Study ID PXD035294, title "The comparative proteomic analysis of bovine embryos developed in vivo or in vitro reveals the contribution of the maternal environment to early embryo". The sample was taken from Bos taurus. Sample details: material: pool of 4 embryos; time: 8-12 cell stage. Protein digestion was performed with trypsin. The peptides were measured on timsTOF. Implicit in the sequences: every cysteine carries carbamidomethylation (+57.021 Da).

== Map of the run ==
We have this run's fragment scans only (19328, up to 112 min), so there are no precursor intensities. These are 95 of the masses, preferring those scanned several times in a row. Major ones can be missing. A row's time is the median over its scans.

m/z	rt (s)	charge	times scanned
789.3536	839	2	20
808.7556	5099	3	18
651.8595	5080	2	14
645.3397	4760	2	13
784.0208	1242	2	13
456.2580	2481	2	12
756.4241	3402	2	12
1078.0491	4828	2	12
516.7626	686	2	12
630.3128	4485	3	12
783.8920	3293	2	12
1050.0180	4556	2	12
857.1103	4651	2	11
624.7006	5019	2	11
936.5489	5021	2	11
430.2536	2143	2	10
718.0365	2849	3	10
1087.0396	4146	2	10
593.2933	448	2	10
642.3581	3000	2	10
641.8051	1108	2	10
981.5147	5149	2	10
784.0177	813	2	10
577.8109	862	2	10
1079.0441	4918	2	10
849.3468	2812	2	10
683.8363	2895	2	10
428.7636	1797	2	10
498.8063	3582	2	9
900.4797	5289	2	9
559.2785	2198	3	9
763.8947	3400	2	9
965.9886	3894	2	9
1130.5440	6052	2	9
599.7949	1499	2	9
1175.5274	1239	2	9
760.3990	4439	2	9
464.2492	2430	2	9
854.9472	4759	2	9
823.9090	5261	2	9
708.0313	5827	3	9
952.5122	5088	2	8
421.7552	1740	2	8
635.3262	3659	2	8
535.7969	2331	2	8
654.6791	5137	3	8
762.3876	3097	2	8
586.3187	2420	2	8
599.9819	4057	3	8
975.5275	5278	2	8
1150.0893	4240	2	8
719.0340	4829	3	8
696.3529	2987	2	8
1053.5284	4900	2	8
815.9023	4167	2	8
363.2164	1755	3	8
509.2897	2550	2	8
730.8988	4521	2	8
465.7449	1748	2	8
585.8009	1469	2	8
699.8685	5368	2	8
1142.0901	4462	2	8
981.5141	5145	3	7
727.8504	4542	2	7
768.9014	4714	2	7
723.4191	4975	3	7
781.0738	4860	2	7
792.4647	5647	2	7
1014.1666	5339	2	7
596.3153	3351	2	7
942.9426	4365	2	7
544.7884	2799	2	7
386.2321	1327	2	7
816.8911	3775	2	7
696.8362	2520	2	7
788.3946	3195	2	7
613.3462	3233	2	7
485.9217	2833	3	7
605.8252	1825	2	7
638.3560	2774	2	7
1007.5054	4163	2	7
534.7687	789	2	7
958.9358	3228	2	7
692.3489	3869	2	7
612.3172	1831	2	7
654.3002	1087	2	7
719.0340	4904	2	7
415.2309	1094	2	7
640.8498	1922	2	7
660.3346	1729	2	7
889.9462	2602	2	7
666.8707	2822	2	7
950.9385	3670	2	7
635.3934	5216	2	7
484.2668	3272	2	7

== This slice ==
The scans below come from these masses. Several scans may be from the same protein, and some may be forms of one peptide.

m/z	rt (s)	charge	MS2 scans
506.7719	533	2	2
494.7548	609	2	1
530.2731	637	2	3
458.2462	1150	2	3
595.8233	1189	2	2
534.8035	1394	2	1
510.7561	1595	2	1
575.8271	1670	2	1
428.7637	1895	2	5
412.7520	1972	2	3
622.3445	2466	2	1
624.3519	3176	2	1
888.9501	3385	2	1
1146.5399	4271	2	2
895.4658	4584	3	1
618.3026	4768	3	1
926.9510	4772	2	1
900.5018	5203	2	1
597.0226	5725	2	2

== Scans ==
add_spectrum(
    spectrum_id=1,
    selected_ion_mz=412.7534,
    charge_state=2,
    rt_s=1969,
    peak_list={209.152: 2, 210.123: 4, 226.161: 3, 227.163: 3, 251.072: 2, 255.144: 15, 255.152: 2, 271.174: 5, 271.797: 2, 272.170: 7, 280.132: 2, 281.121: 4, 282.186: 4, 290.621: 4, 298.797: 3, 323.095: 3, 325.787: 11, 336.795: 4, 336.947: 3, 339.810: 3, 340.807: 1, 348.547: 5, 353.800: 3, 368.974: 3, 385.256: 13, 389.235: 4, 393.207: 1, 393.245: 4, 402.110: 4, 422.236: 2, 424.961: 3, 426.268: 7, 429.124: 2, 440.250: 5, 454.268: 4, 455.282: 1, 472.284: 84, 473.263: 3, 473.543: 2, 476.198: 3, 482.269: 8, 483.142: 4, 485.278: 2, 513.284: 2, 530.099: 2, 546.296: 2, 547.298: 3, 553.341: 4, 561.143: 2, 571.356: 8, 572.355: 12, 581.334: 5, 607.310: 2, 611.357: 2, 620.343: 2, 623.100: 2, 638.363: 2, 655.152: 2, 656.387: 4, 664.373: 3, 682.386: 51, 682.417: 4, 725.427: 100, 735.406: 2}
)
Plausible peptides: {"VVSGPLRP": 0.60}
Fragment matches: 725.43 (y7), 255.14 (y2-NH3), 385.26 (y3), 272.17 (y2), 440.25 (b5), 553.34 (b6), 422.24 (b5-H2O)

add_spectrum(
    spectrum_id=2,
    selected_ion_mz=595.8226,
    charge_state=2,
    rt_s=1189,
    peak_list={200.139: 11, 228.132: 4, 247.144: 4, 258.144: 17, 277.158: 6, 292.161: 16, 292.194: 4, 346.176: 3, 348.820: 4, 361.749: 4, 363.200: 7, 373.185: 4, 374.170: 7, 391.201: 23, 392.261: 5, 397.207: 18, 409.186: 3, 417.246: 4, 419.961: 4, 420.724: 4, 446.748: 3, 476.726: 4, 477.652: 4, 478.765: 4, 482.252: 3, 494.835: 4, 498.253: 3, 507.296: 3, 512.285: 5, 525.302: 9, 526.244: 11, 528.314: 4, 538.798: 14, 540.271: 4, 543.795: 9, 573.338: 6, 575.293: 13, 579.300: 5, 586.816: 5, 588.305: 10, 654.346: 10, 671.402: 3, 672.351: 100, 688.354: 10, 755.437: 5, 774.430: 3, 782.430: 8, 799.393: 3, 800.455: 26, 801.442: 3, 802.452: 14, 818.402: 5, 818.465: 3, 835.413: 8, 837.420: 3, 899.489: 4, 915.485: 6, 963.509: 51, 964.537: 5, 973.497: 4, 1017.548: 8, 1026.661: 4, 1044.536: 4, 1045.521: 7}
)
Plausible peptides: {"NLYKPLADEK": 0.99}
Fragment matches: 672.35 (y6), 963.51 (y8), 800.46 (b7), 391.20 (b3), 397.21 (int(PLAD)), 258.14 (y2-H2O), 292.16 (int(YK)), 538.80 (y9++), 575.29 (y5), 200.14 (a2), 526.24 (int(PLADE)), 654.35 (y6-H2O), 782.43 (y7-H2O), 374.17 (b3-NH3), 363.20 (a3), 915.49 (b8), 586.82 (precursor-H2O++), 228.13 (b2), 1044.54 (b9), 373.19 (b3-H2O), 482.25 (y8++)

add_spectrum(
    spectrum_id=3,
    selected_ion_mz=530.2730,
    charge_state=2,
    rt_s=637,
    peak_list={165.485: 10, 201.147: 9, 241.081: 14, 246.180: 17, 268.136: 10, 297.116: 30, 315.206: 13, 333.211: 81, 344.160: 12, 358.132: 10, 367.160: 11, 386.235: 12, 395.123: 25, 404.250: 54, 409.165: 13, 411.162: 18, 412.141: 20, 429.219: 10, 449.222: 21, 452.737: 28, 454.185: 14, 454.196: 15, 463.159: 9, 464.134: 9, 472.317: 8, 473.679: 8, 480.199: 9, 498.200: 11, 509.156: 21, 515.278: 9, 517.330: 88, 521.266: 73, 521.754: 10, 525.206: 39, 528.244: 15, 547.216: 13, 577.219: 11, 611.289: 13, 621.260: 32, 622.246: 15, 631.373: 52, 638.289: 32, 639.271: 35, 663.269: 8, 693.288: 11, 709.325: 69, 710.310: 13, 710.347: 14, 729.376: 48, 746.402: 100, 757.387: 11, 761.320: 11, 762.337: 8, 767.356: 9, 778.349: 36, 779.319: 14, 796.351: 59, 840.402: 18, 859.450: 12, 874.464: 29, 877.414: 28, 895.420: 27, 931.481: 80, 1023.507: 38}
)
Plausible peptides: {"QGQDNLASVK": 0.99}
Fragment matches: 746.40 (y7), 517.33 (y5), 333.21 (y3), 931.48 (y9), 521.27 (precursor-H2O++), 709.33 (b7-H2O), 796.35 (b8-H2O), 404.25 (y4), 631.37 (y6), 729.38 (y7-NH3), 525.21 (b5-H2O), 639.27 (b6-NH3), 638.29 (b6-H2O), 297.12 (b3-NH3), 874.46 (y8), 895.42 (b9-H2O), 412.14 (b4-NH3), 411.16 (b4-H2O), 246.18 (y2), 315.21 (y3-H2O), 710.31 (b7-NH3), 386.24 (y4-H2O), 429.22 (y8-NH3++), 521.75 (precursor-NH3++), 358.13 (int(QDN))

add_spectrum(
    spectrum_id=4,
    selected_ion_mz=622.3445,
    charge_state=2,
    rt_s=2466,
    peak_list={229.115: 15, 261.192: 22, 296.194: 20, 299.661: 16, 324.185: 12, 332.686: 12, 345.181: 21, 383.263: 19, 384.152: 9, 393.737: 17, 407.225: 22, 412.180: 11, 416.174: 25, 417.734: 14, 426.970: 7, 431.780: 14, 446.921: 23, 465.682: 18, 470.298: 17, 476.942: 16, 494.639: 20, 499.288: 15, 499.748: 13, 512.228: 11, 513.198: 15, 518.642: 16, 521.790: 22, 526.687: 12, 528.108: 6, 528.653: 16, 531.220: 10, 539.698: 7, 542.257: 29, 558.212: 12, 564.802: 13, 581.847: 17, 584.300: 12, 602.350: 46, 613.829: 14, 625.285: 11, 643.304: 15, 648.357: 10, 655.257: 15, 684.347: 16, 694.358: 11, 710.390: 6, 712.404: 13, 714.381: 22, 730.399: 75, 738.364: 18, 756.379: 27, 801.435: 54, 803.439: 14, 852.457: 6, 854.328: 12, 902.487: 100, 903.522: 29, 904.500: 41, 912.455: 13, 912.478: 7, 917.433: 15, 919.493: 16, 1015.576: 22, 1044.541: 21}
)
Plausible peptides: {"EVITAQDNIIK": 0.99}
Fragment matches: 902.49 (y8), 730.40 (y6), 801.44 (y7), 602.35 (y5), 416.17 (int(TAQD)), 1015.58 (y9), 470.30 (y4-NH3), 499.29 (y9-H2O++), 229.12 (b2), 613.83 (precursor-NH3++), 712.40 (y6-H2O), 324.19 (b3-H2O)

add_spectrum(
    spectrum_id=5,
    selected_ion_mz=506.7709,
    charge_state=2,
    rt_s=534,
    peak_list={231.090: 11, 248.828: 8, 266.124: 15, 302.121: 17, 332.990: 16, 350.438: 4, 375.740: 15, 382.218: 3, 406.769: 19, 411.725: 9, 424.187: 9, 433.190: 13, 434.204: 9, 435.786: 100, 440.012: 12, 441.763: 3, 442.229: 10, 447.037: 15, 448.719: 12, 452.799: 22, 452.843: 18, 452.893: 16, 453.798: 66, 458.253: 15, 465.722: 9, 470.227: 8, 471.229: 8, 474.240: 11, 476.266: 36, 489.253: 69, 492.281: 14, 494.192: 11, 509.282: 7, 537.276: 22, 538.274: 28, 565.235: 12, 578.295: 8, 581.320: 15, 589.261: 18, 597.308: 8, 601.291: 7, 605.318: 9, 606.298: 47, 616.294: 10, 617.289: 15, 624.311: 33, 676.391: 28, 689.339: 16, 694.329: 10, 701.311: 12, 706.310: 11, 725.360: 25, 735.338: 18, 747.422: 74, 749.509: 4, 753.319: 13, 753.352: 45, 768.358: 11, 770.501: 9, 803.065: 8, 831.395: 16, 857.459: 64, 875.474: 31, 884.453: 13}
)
Plausible peptides: {"HQASISELK": 0.99}
Fragment matches: 747.42 (y7), 857.46 (y8-H2O), 606.30 (b6-H2O), 753.35 (b7), 476.27 (y4), 624.31 (b6), 875.47 (y8), 676.39 (y6), 725.36 (a7), 537.28 (b5), 735.34 (b7-H2O), 458.25 (y4-H2O), 266.12 (b2), 424.19 (b4), 509.28 (a5)

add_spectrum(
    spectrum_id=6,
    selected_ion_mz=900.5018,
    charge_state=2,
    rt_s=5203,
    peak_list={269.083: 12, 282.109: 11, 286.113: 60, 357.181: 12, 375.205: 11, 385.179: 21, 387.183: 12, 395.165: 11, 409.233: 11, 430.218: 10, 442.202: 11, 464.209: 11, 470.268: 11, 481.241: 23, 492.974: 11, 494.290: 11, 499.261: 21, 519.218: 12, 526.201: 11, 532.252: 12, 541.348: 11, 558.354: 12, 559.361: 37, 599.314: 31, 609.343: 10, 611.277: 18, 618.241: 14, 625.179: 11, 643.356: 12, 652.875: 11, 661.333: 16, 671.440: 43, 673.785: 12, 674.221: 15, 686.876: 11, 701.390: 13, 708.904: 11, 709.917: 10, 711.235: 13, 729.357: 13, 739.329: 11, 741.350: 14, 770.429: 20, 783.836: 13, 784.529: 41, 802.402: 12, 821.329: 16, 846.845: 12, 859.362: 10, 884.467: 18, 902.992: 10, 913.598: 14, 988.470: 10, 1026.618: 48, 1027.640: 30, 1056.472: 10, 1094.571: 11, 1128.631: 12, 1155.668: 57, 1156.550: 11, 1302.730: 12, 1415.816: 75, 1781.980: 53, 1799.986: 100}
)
Plausible peptides: {"NNGVLFENQLLQIGLK": 0.99}
Fragment matches: 1799.99 (precursor), 1415.82 (y12), 286.11 (b3), 1155.67 (y10), 1026.62 (y9), 671.44 (y6), 784.53 (y7), 481.24 (b5-NH3), 385.18 (b4), 269.08 (b3-NH3), 519.22 (int(FENQ)), 1302.73 (y11), 558.35 (y5), 643.36 (y11-NH3++)

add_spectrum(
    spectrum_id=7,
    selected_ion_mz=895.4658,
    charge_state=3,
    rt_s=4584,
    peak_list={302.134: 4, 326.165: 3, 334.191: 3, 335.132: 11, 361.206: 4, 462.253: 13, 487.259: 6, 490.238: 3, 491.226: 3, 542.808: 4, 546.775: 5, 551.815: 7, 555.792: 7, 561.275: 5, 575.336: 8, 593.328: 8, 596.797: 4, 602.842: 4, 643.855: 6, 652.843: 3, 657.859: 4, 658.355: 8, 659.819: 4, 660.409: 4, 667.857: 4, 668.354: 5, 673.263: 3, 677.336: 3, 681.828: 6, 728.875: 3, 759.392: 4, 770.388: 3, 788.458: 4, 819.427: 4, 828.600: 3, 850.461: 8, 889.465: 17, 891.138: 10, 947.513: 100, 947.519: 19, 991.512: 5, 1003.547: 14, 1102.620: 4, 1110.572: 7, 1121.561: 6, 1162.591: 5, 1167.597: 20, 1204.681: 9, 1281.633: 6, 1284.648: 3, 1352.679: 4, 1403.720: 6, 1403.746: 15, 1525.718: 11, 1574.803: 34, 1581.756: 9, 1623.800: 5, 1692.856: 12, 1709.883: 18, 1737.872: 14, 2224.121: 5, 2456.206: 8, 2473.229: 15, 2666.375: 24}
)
Plausible peptides: {"LVPVHLESQVTEANGYPFQLTVDK": 0.99}
Fragment matches: 1574.80 (b15), 1167.60 (y10), 947.52 (y8), 1709.88 (a16), 889.47 (precursor-H2O+++), 1403.75 (b13), 1737.87 (b16), 1003.55 (b9), 462.25 (y4), 335.13 (int(NGY)), 593.33 (b11-H2O++), 850.46 (y7), 575.34 (y5), 555.79 (y9++), 551.82 (b10++), 1110.57 (y9), 1281.63 (y11), 1162.59 (b21++), 1102.62 (b10), 542.81 (b10-H2O++), 759.39 (b14++), 788.46 (b7), 302.13 (int(TEA)), 657.86 (b12-H2O++), 361.21 (y3), 1352.68 (y12)

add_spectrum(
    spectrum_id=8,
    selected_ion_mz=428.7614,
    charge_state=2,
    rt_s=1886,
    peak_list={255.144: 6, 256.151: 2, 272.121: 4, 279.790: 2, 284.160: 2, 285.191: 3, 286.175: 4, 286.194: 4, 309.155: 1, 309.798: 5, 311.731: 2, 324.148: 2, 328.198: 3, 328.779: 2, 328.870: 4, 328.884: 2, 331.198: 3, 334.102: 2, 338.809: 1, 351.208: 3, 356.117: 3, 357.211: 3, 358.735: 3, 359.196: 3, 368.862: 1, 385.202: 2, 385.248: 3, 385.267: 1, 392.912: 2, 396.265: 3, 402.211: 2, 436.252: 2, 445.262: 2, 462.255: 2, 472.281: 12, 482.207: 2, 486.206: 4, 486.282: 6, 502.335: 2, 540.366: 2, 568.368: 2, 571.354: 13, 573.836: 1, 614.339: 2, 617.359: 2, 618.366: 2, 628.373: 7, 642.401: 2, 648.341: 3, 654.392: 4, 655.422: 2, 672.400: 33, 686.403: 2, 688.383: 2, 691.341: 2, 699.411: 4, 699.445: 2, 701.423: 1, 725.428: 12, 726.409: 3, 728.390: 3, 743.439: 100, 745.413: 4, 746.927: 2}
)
Plausible peptides: {"LATVVPEK": 0.98}
Fragment matches: 743.44 (y7), 672.40 (y6), 571.35 (y5), 472.28 (y4), 725.43 (y7-H2O), 654.39 (y6-H2O), 726.41 (y7-NH3), 385.25 (b4)

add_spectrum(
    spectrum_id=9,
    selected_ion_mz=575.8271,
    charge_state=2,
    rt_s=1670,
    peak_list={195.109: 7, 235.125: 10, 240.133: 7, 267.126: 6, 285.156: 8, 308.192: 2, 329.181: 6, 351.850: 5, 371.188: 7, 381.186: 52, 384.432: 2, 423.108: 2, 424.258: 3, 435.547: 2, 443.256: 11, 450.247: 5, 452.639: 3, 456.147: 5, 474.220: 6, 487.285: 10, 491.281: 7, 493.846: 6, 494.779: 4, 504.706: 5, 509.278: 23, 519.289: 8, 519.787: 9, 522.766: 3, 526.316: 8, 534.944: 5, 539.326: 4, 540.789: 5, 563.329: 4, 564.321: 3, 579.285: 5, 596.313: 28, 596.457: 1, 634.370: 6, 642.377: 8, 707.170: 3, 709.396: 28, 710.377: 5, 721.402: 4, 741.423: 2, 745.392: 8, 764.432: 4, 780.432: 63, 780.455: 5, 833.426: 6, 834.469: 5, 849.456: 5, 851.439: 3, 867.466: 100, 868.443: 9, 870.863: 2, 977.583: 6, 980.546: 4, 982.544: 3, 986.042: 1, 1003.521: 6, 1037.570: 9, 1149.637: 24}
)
Plausible peptides: {"LGISALSKPHQ": 0.99}
Fragment matches: 867.47 (y8), 780.43 (y7), 381.19 (y3), 709.40 (y6), 596.31 (y5), 509.28 (y4), 1037.57 (y10), 519.79 (y10++ 13C), 642.38 (b7), 519.29 (y10++), 329.18 (int(GISA)), 450.25 (int(SKPH)), 579.29 (y5-NH3), 849.46 (y8-H2O), 980.55 (y9), 424.26 (b5-H2O)

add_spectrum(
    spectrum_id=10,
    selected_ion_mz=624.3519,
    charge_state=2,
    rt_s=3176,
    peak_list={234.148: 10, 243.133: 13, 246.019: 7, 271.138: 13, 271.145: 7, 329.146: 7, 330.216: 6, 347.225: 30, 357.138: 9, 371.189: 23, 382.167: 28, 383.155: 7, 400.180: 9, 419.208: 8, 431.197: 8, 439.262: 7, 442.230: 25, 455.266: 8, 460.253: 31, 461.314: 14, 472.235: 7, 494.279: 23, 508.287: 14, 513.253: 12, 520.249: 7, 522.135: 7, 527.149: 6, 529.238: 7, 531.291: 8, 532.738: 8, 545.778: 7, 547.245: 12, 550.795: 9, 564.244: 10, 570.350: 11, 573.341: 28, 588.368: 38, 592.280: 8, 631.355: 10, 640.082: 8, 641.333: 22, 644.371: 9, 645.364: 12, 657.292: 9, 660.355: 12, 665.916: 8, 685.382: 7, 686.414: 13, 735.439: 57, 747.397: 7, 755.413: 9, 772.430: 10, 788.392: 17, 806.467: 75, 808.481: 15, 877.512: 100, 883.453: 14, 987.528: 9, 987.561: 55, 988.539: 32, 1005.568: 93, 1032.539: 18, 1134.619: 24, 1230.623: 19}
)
Plausible peptides: {"IEQAAFQIISK": 0.99}
Fragment matches: 877.51 (y8), 1005.57 (y9), 806.47 (y7), 735.44 (y6), 987.56 (y9-H2O), 588.37 (y5), 988.54 (y9-NH3), 460.25 (int(AFQI)), 347.23 (y3), 442.23 (b4), 1134.62 (y10), 494.28 (y9-H2O++), 371.19 (b3), 788.39 (b7), 883.45 (b8-H2O), 243.13 (b2), 271.14 (int(QAA)), 570.35 (y5-H2O), 234.15 (y2), 400.18 (int(EQAA)), 439.26 (y8++), 329.15 (int(EQA))

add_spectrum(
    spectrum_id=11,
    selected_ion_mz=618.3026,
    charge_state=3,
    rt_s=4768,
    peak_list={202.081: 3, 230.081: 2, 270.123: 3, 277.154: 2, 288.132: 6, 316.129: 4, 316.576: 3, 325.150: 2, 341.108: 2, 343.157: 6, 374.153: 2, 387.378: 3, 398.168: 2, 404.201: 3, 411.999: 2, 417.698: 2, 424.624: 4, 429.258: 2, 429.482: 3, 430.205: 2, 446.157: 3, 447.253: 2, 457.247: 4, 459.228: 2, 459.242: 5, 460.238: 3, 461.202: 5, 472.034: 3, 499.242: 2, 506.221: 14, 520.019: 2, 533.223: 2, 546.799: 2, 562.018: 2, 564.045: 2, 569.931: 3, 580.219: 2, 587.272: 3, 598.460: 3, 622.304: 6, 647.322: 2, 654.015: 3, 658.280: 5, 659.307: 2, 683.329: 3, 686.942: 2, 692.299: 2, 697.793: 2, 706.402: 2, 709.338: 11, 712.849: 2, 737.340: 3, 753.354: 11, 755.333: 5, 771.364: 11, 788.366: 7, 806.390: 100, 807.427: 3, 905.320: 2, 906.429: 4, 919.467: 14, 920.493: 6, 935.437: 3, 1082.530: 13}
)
Plausible peptides: {"EWIDNIYLPSYHFR": 0.99}
Fragment matches: 806.39 (y6), 506.22 (int(DNIY)), 919.47 (y7), 1082.53 (y8), 753.35 (b6-H2O), 709.34 (y5), 771.36 (b6), 788.37 (y6-H2O), 622.30 (y4), 288.13 (a2), 343.16 (int(IDN)), 459.24 (y3), 658.28 (b5), 316.13 (b2), 460.24 (y7++), 277.15 (int(IY)), 712.85 (y11++), 692.30 (y5-NH3)

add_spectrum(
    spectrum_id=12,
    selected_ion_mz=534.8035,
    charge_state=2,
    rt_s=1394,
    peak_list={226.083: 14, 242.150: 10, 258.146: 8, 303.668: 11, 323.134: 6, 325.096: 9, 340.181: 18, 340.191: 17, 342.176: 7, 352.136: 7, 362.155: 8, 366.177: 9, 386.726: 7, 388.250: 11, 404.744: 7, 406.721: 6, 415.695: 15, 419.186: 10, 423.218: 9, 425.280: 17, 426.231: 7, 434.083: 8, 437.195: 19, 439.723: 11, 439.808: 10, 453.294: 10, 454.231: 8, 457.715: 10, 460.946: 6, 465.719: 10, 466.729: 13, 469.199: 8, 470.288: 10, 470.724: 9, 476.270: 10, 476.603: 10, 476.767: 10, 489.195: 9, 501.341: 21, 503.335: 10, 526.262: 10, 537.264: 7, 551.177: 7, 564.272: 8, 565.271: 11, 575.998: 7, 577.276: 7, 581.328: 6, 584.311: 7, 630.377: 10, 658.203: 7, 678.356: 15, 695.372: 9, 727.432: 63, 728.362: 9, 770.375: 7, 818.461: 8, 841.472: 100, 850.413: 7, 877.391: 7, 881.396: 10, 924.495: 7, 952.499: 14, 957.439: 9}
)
Plausible peptides: {"VQNPELLQK": 0.99}
Fragment matches: 841.47 (y7), 727.43 (y6), 501.34 (y4), 952.50 (y8-NH3), 388.25 (y3), 476.77 (y8-H2O++ 13C), 476.27 (y8-H2O++), 630.38 (y5), 258.15 (y2-NH3), 469.20 (int(QNPE)), 454.23 (int(NPEL)), 342.18 (b3), 581.33 (int(PELLQ))

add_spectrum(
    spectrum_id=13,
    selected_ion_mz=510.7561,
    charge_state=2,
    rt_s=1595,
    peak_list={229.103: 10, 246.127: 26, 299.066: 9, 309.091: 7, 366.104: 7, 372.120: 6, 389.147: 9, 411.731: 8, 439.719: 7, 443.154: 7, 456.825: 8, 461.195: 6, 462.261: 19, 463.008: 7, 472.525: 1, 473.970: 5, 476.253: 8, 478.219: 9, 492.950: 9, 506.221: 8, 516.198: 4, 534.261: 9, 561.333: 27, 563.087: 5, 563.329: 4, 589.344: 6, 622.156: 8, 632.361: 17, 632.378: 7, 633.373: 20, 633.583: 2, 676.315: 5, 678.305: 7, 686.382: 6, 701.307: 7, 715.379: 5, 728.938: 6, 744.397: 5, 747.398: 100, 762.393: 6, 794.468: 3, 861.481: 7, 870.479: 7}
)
Plausible peptides: {"CLDAVVSTR": 0.99}
Fragment matches: 747.40 (y7), 561.33 (y5), 246.13 (a2), 462.26 (y4), 389.15 (b3)

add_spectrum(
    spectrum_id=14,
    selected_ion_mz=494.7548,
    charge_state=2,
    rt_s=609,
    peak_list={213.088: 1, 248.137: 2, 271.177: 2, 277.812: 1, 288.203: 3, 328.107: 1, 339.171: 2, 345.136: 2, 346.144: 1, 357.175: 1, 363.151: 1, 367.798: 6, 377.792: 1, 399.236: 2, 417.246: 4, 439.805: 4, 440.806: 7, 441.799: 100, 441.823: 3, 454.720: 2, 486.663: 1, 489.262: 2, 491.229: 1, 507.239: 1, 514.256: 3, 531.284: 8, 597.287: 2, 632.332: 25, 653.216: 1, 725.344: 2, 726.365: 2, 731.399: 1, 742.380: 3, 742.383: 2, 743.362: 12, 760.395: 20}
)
Plausible peptides: {"EVQTNELR": 0.99}
Fragment matches: 632.33 (y5), 760.40 (y6), 743.36 (y6-NH3), 531.28 (y4), 417.25 (y3), 514.26 (y4-NH3), 288.20 (y2), 399.24 (y3-H2O), 271.18 (y2-NH3), 339.17 (b3-H2O), 742.38 (y6-H2O), 357.18 (b3)

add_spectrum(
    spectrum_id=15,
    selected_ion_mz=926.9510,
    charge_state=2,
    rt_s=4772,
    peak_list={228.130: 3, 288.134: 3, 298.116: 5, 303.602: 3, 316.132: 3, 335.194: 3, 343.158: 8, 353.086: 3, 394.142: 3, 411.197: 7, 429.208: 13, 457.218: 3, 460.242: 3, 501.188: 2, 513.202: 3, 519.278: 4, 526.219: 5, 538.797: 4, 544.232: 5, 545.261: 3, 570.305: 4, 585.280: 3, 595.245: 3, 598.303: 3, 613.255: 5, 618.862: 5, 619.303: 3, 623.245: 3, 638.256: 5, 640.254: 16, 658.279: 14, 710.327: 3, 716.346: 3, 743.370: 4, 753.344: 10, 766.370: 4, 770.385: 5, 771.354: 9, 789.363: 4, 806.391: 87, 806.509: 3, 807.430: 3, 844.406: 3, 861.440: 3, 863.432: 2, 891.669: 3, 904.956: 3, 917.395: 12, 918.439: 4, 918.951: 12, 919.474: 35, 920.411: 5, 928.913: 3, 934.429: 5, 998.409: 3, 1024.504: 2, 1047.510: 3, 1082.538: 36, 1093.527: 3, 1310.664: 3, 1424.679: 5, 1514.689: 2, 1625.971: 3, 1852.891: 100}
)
The same neutral mass as scan 11, at another charge and at about the same time. The peaks in common include scan 11's b2, b5, b6, y6, y7, y7++ and y8.
Plausible peptides: {"EWIDNIYLPSYHFR": 0.99}
Fragment matches: 1852.89 (precursor), 806.39 (y6), 1082.54 (y8), 919.47 (y7), 658.28 (b5), 429.21 (b3), 917.40 (b7-NH3), 753.34 (b6-H2O), 771.35 (b6), 343.16 (int(IDN)), 411.20 (b3-H2O), 544.23 (b4), 934.43 (b7), 1424.68 (y11), 298.12 (b2-H2O), 789.36 (y6-NH3), 918.44 (precursor-NH3++), 766.37 (b12++), 743.37 (a6), 460.24 (y7++), 1047.51 (b8), 316.13 (b2), 288.13 (a2), 1514.69 (b12-NH3)

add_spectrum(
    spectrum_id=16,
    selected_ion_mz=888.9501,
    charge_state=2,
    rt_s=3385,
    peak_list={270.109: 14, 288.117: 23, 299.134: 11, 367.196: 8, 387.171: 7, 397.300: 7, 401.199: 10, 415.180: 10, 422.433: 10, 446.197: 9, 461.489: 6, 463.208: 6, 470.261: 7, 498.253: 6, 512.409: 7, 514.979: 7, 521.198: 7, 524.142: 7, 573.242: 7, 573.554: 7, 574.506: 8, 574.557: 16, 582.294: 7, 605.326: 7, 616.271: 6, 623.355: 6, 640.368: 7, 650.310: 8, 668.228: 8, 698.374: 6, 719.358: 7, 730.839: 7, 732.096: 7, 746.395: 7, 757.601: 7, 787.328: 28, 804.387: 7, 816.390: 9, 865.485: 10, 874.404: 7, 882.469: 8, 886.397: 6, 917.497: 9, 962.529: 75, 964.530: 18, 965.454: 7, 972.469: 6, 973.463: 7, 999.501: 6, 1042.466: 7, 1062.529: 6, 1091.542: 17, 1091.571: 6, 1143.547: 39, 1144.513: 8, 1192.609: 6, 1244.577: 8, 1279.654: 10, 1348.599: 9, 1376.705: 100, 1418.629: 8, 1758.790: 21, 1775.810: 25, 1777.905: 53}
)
Plausible peptides: {"DTALPSTEPPAGDLPAPK": 0.90}
Fragment matches: 1376.71 (y14), 962.53 (y10), 288.12 (b3), 270.11 (b3-H2O), 401.20 (b4), 865.49 (y9), 1279.65 (y13), 415.18 (int(PSTE)), 470.26 (a5), 640.37 (y6), 1062.53 (b11-H2O), 498.25 (b5), 1192.61 (y12), 1091.57 (y11)

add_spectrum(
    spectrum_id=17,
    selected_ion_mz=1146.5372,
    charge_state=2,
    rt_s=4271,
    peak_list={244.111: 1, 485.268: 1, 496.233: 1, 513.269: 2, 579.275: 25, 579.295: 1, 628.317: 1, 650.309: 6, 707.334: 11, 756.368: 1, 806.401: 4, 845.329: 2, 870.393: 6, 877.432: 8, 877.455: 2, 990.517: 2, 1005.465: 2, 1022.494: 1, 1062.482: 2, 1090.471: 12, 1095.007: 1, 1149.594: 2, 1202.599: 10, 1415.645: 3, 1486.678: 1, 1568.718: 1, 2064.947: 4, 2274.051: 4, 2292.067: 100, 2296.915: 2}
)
Plausible peptides: {"NIGDINQDGYPDIAVGAPYDGK": 0.90}
Fragment matches: 2292.07 (precursor), 579.28 (y5), 1090.47 (b10), 707.33 (y7), 1202.60 (y12), 877.43 (y9), 870.39 (b8), 650.31 (y6), 2064.95 (y20), 806.40 (y8), 1415.65 (b13), 1062.48 (a10), 990.52 (y10), 513.27 (b5), 1486.68 (b14), 496.23 (b5-NH3), 485.27 (a5), 1568.72 (b15-NH3)

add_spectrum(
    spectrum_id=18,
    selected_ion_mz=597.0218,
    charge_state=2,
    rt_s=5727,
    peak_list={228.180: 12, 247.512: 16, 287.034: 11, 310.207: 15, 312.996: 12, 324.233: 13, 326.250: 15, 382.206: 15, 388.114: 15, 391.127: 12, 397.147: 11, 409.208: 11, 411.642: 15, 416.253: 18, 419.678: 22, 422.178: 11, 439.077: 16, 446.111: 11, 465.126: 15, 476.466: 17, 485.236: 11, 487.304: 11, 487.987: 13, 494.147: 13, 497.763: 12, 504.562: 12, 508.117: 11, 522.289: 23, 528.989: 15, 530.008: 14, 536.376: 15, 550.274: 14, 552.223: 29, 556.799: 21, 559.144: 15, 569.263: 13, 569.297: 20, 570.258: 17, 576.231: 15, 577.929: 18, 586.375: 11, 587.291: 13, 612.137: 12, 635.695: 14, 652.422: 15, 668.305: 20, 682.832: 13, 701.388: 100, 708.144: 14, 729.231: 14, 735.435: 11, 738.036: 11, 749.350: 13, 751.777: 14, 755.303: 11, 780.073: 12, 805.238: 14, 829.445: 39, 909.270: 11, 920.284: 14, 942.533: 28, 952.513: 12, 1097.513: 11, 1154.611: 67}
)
Plausible peptides: none found

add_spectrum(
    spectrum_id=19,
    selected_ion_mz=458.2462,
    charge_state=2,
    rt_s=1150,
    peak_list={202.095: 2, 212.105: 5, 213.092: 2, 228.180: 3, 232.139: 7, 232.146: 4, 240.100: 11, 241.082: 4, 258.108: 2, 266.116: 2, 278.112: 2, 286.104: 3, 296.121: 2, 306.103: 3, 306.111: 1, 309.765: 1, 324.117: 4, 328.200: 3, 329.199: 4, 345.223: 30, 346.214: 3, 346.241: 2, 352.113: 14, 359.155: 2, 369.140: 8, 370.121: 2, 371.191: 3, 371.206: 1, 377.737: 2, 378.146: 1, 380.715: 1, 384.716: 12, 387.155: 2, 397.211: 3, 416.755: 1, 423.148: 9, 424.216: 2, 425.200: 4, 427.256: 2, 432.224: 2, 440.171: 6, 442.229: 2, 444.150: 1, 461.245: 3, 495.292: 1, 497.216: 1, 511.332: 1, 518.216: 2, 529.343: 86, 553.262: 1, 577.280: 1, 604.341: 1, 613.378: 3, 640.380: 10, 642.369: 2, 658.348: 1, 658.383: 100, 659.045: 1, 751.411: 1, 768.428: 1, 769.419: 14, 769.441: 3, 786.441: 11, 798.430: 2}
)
Plausible peptides: {"EQEALLGR": 0.99}
Fragment matches: 658.38 (y6), 529.34 (y5), 345.22 (y3), 769.42 (y7-NH3), 384.72 (y7-H2O++), 240.10 (b2-H2O), 786.44 (y7), 640.38 (y6-H2O), 369.14 (b3-H2O), 232.14 (y2), 440.17 (b4-H2O), 241.08 (b2-NH3), 328.20 (y3-NH3), 258.11 (b2), 359.16 (a3), 442.23 (int(QEAL)), 370.12 (b3-NH3), 427.26 (int(EALL)), 553.26 (b5-H2O), 768.43 (y7-H2O)

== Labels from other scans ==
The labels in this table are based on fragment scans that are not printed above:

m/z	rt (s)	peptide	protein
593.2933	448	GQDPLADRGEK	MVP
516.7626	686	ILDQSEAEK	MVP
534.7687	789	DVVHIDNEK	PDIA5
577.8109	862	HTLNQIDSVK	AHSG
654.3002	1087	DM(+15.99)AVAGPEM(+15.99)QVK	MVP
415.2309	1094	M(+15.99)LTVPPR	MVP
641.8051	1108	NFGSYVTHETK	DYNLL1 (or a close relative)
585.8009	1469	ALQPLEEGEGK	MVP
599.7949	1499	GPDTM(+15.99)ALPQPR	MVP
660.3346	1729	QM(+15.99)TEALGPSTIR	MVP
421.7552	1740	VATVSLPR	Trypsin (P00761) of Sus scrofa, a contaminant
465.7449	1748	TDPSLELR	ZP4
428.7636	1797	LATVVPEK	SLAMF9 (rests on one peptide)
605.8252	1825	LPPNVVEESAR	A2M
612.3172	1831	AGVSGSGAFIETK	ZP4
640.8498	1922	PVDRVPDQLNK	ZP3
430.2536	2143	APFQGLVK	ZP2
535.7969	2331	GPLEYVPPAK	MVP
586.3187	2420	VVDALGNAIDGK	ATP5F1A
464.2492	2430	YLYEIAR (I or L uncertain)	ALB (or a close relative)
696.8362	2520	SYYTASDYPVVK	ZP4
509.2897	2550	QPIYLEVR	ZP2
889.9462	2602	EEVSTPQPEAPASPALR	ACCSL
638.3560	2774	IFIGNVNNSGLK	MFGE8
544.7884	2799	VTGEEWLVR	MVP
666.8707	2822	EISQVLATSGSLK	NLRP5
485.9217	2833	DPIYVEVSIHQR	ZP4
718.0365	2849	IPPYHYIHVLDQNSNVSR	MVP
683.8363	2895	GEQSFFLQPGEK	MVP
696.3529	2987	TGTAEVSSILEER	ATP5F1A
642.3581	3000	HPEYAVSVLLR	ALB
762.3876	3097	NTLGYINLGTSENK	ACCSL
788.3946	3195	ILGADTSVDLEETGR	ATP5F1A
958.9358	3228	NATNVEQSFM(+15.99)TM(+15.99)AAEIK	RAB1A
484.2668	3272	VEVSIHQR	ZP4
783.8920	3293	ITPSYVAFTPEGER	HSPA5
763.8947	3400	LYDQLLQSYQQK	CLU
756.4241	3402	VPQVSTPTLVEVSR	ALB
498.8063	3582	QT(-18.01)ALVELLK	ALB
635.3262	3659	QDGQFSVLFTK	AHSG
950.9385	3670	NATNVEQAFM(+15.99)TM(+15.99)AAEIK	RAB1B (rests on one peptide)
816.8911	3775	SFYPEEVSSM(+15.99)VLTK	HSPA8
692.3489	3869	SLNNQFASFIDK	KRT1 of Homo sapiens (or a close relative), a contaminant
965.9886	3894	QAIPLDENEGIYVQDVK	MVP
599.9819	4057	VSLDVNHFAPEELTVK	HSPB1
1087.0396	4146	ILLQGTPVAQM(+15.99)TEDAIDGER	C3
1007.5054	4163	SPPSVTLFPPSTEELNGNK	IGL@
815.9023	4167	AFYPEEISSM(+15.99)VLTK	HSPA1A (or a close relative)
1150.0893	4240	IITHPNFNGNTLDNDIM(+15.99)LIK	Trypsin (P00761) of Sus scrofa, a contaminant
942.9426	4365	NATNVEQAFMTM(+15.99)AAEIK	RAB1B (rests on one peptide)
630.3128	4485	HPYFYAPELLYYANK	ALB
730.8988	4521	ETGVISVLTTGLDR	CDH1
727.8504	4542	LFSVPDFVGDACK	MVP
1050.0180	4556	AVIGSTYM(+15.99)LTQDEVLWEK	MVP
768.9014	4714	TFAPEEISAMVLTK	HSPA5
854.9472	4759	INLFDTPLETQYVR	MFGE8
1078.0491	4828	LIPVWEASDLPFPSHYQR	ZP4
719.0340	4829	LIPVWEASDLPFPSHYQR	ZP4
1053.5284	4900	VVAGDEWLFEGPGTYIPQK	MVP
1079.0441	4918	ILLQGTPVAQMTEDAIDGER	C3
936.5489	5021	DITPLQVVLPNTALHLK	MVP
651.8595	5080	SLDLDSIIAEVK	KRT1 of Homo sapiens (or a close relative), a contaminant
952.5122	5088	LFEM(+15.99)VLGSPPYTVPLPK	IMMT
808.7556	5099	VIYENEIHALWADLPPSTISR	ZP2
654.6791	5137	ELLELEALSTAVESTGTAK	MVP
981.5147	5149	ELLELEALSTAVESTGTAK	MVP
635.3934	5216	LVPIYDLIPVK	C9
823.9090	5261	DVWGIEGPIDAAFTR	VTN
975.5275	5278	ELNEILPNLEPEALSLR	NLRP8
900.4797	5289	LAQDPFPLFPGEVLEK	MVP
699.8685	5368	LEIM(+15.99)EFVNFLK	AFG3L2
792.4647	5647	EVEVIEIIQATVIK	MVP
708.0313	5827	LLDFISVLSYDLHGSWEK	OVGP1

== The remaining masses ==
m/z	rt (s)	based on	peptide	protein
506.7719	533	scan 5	HQASISELK	EPB41L2
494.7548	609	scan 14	EVQTNELR	EPB41L2
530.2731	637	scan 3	QGQDNLASVK	ERP29
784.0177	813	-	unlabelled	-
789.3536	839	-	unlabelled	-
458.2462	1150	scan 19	EQEALLGR	ACCSL
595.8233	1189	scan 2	NLYKPLADEK	CD5L
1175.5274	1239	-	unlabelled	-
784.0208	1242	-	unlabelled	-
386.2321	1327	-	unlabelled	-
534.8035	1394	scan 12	VQNPELLQK	ANLN
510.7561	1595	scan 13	CLDAVVSTR	CAND1
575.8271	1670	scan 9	LGISALSKPHQ	TMEM14C
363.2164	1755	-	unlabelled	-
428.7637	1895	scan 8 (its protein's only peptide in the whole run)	LATVVPEK	SLAMF9 (rests on one peptide)
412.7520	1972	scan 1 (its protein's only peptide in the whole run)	VVSGPLRP (uncertain)	RASAL1, if the peptide is right (rests on one peptide)
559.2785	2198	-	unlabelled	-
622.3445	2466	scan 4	EVITAQDNIIK	SMC2
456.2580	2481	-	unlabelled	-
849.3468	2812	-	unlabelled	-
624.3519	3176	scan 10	IEQAAFQIISK	AKAP1
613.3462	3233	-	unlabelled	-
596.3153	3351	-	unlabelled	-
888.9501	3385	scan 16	DTALPSTEPPAGDLPAPK	AKAP1
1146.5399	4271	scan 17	NIGDINQDGYPDIAVGAPYDGK	ITGA6
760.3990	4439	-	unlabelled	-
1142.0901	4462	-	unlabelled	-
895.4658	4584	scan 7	LVPVHLESQVTEANGYPFQLTVDK	ACCSL
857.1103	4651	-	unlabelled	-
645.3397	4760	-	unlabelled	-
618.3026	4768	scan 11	EWIDNIYLPSYHFR	ACCSL
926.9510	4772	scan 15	EWIDNIYLPSYHFR	ACCSL
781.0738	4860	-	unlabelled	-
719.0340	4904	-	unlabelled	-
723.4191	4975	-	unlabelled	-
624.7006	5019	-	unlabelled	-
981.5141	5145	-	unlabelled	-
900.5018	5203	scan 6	NNGVLFENQLLQIGLK	AP2A2
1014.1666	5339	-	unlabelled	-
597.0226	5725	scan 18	unlabelled	-
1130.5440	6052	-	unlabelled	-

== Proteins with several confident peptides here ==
- Scans 5 and 14: 2 peptides of Protein 4.1 (EPB41L2, A0A3Q1LWK1). These scans cover residues 184-191 and 632-640 of its 1046 residues.
- Scans 7, 11, 15 and 19: 3 peptides of 1-aminocyclopropane-1-carboxylate synthase homolog (inactive) like (ACCSL, A0AAA9T1J8). These scans cover residues 202-209, 419-442 and 580-593 of its 723 residues.
- Scans 10 and 16: 2 peptides of A-kinase anchoring protein 1 (AKAP1, E1BMU6). These scans cover residues 280-290 and 356-373 of its 843 residues.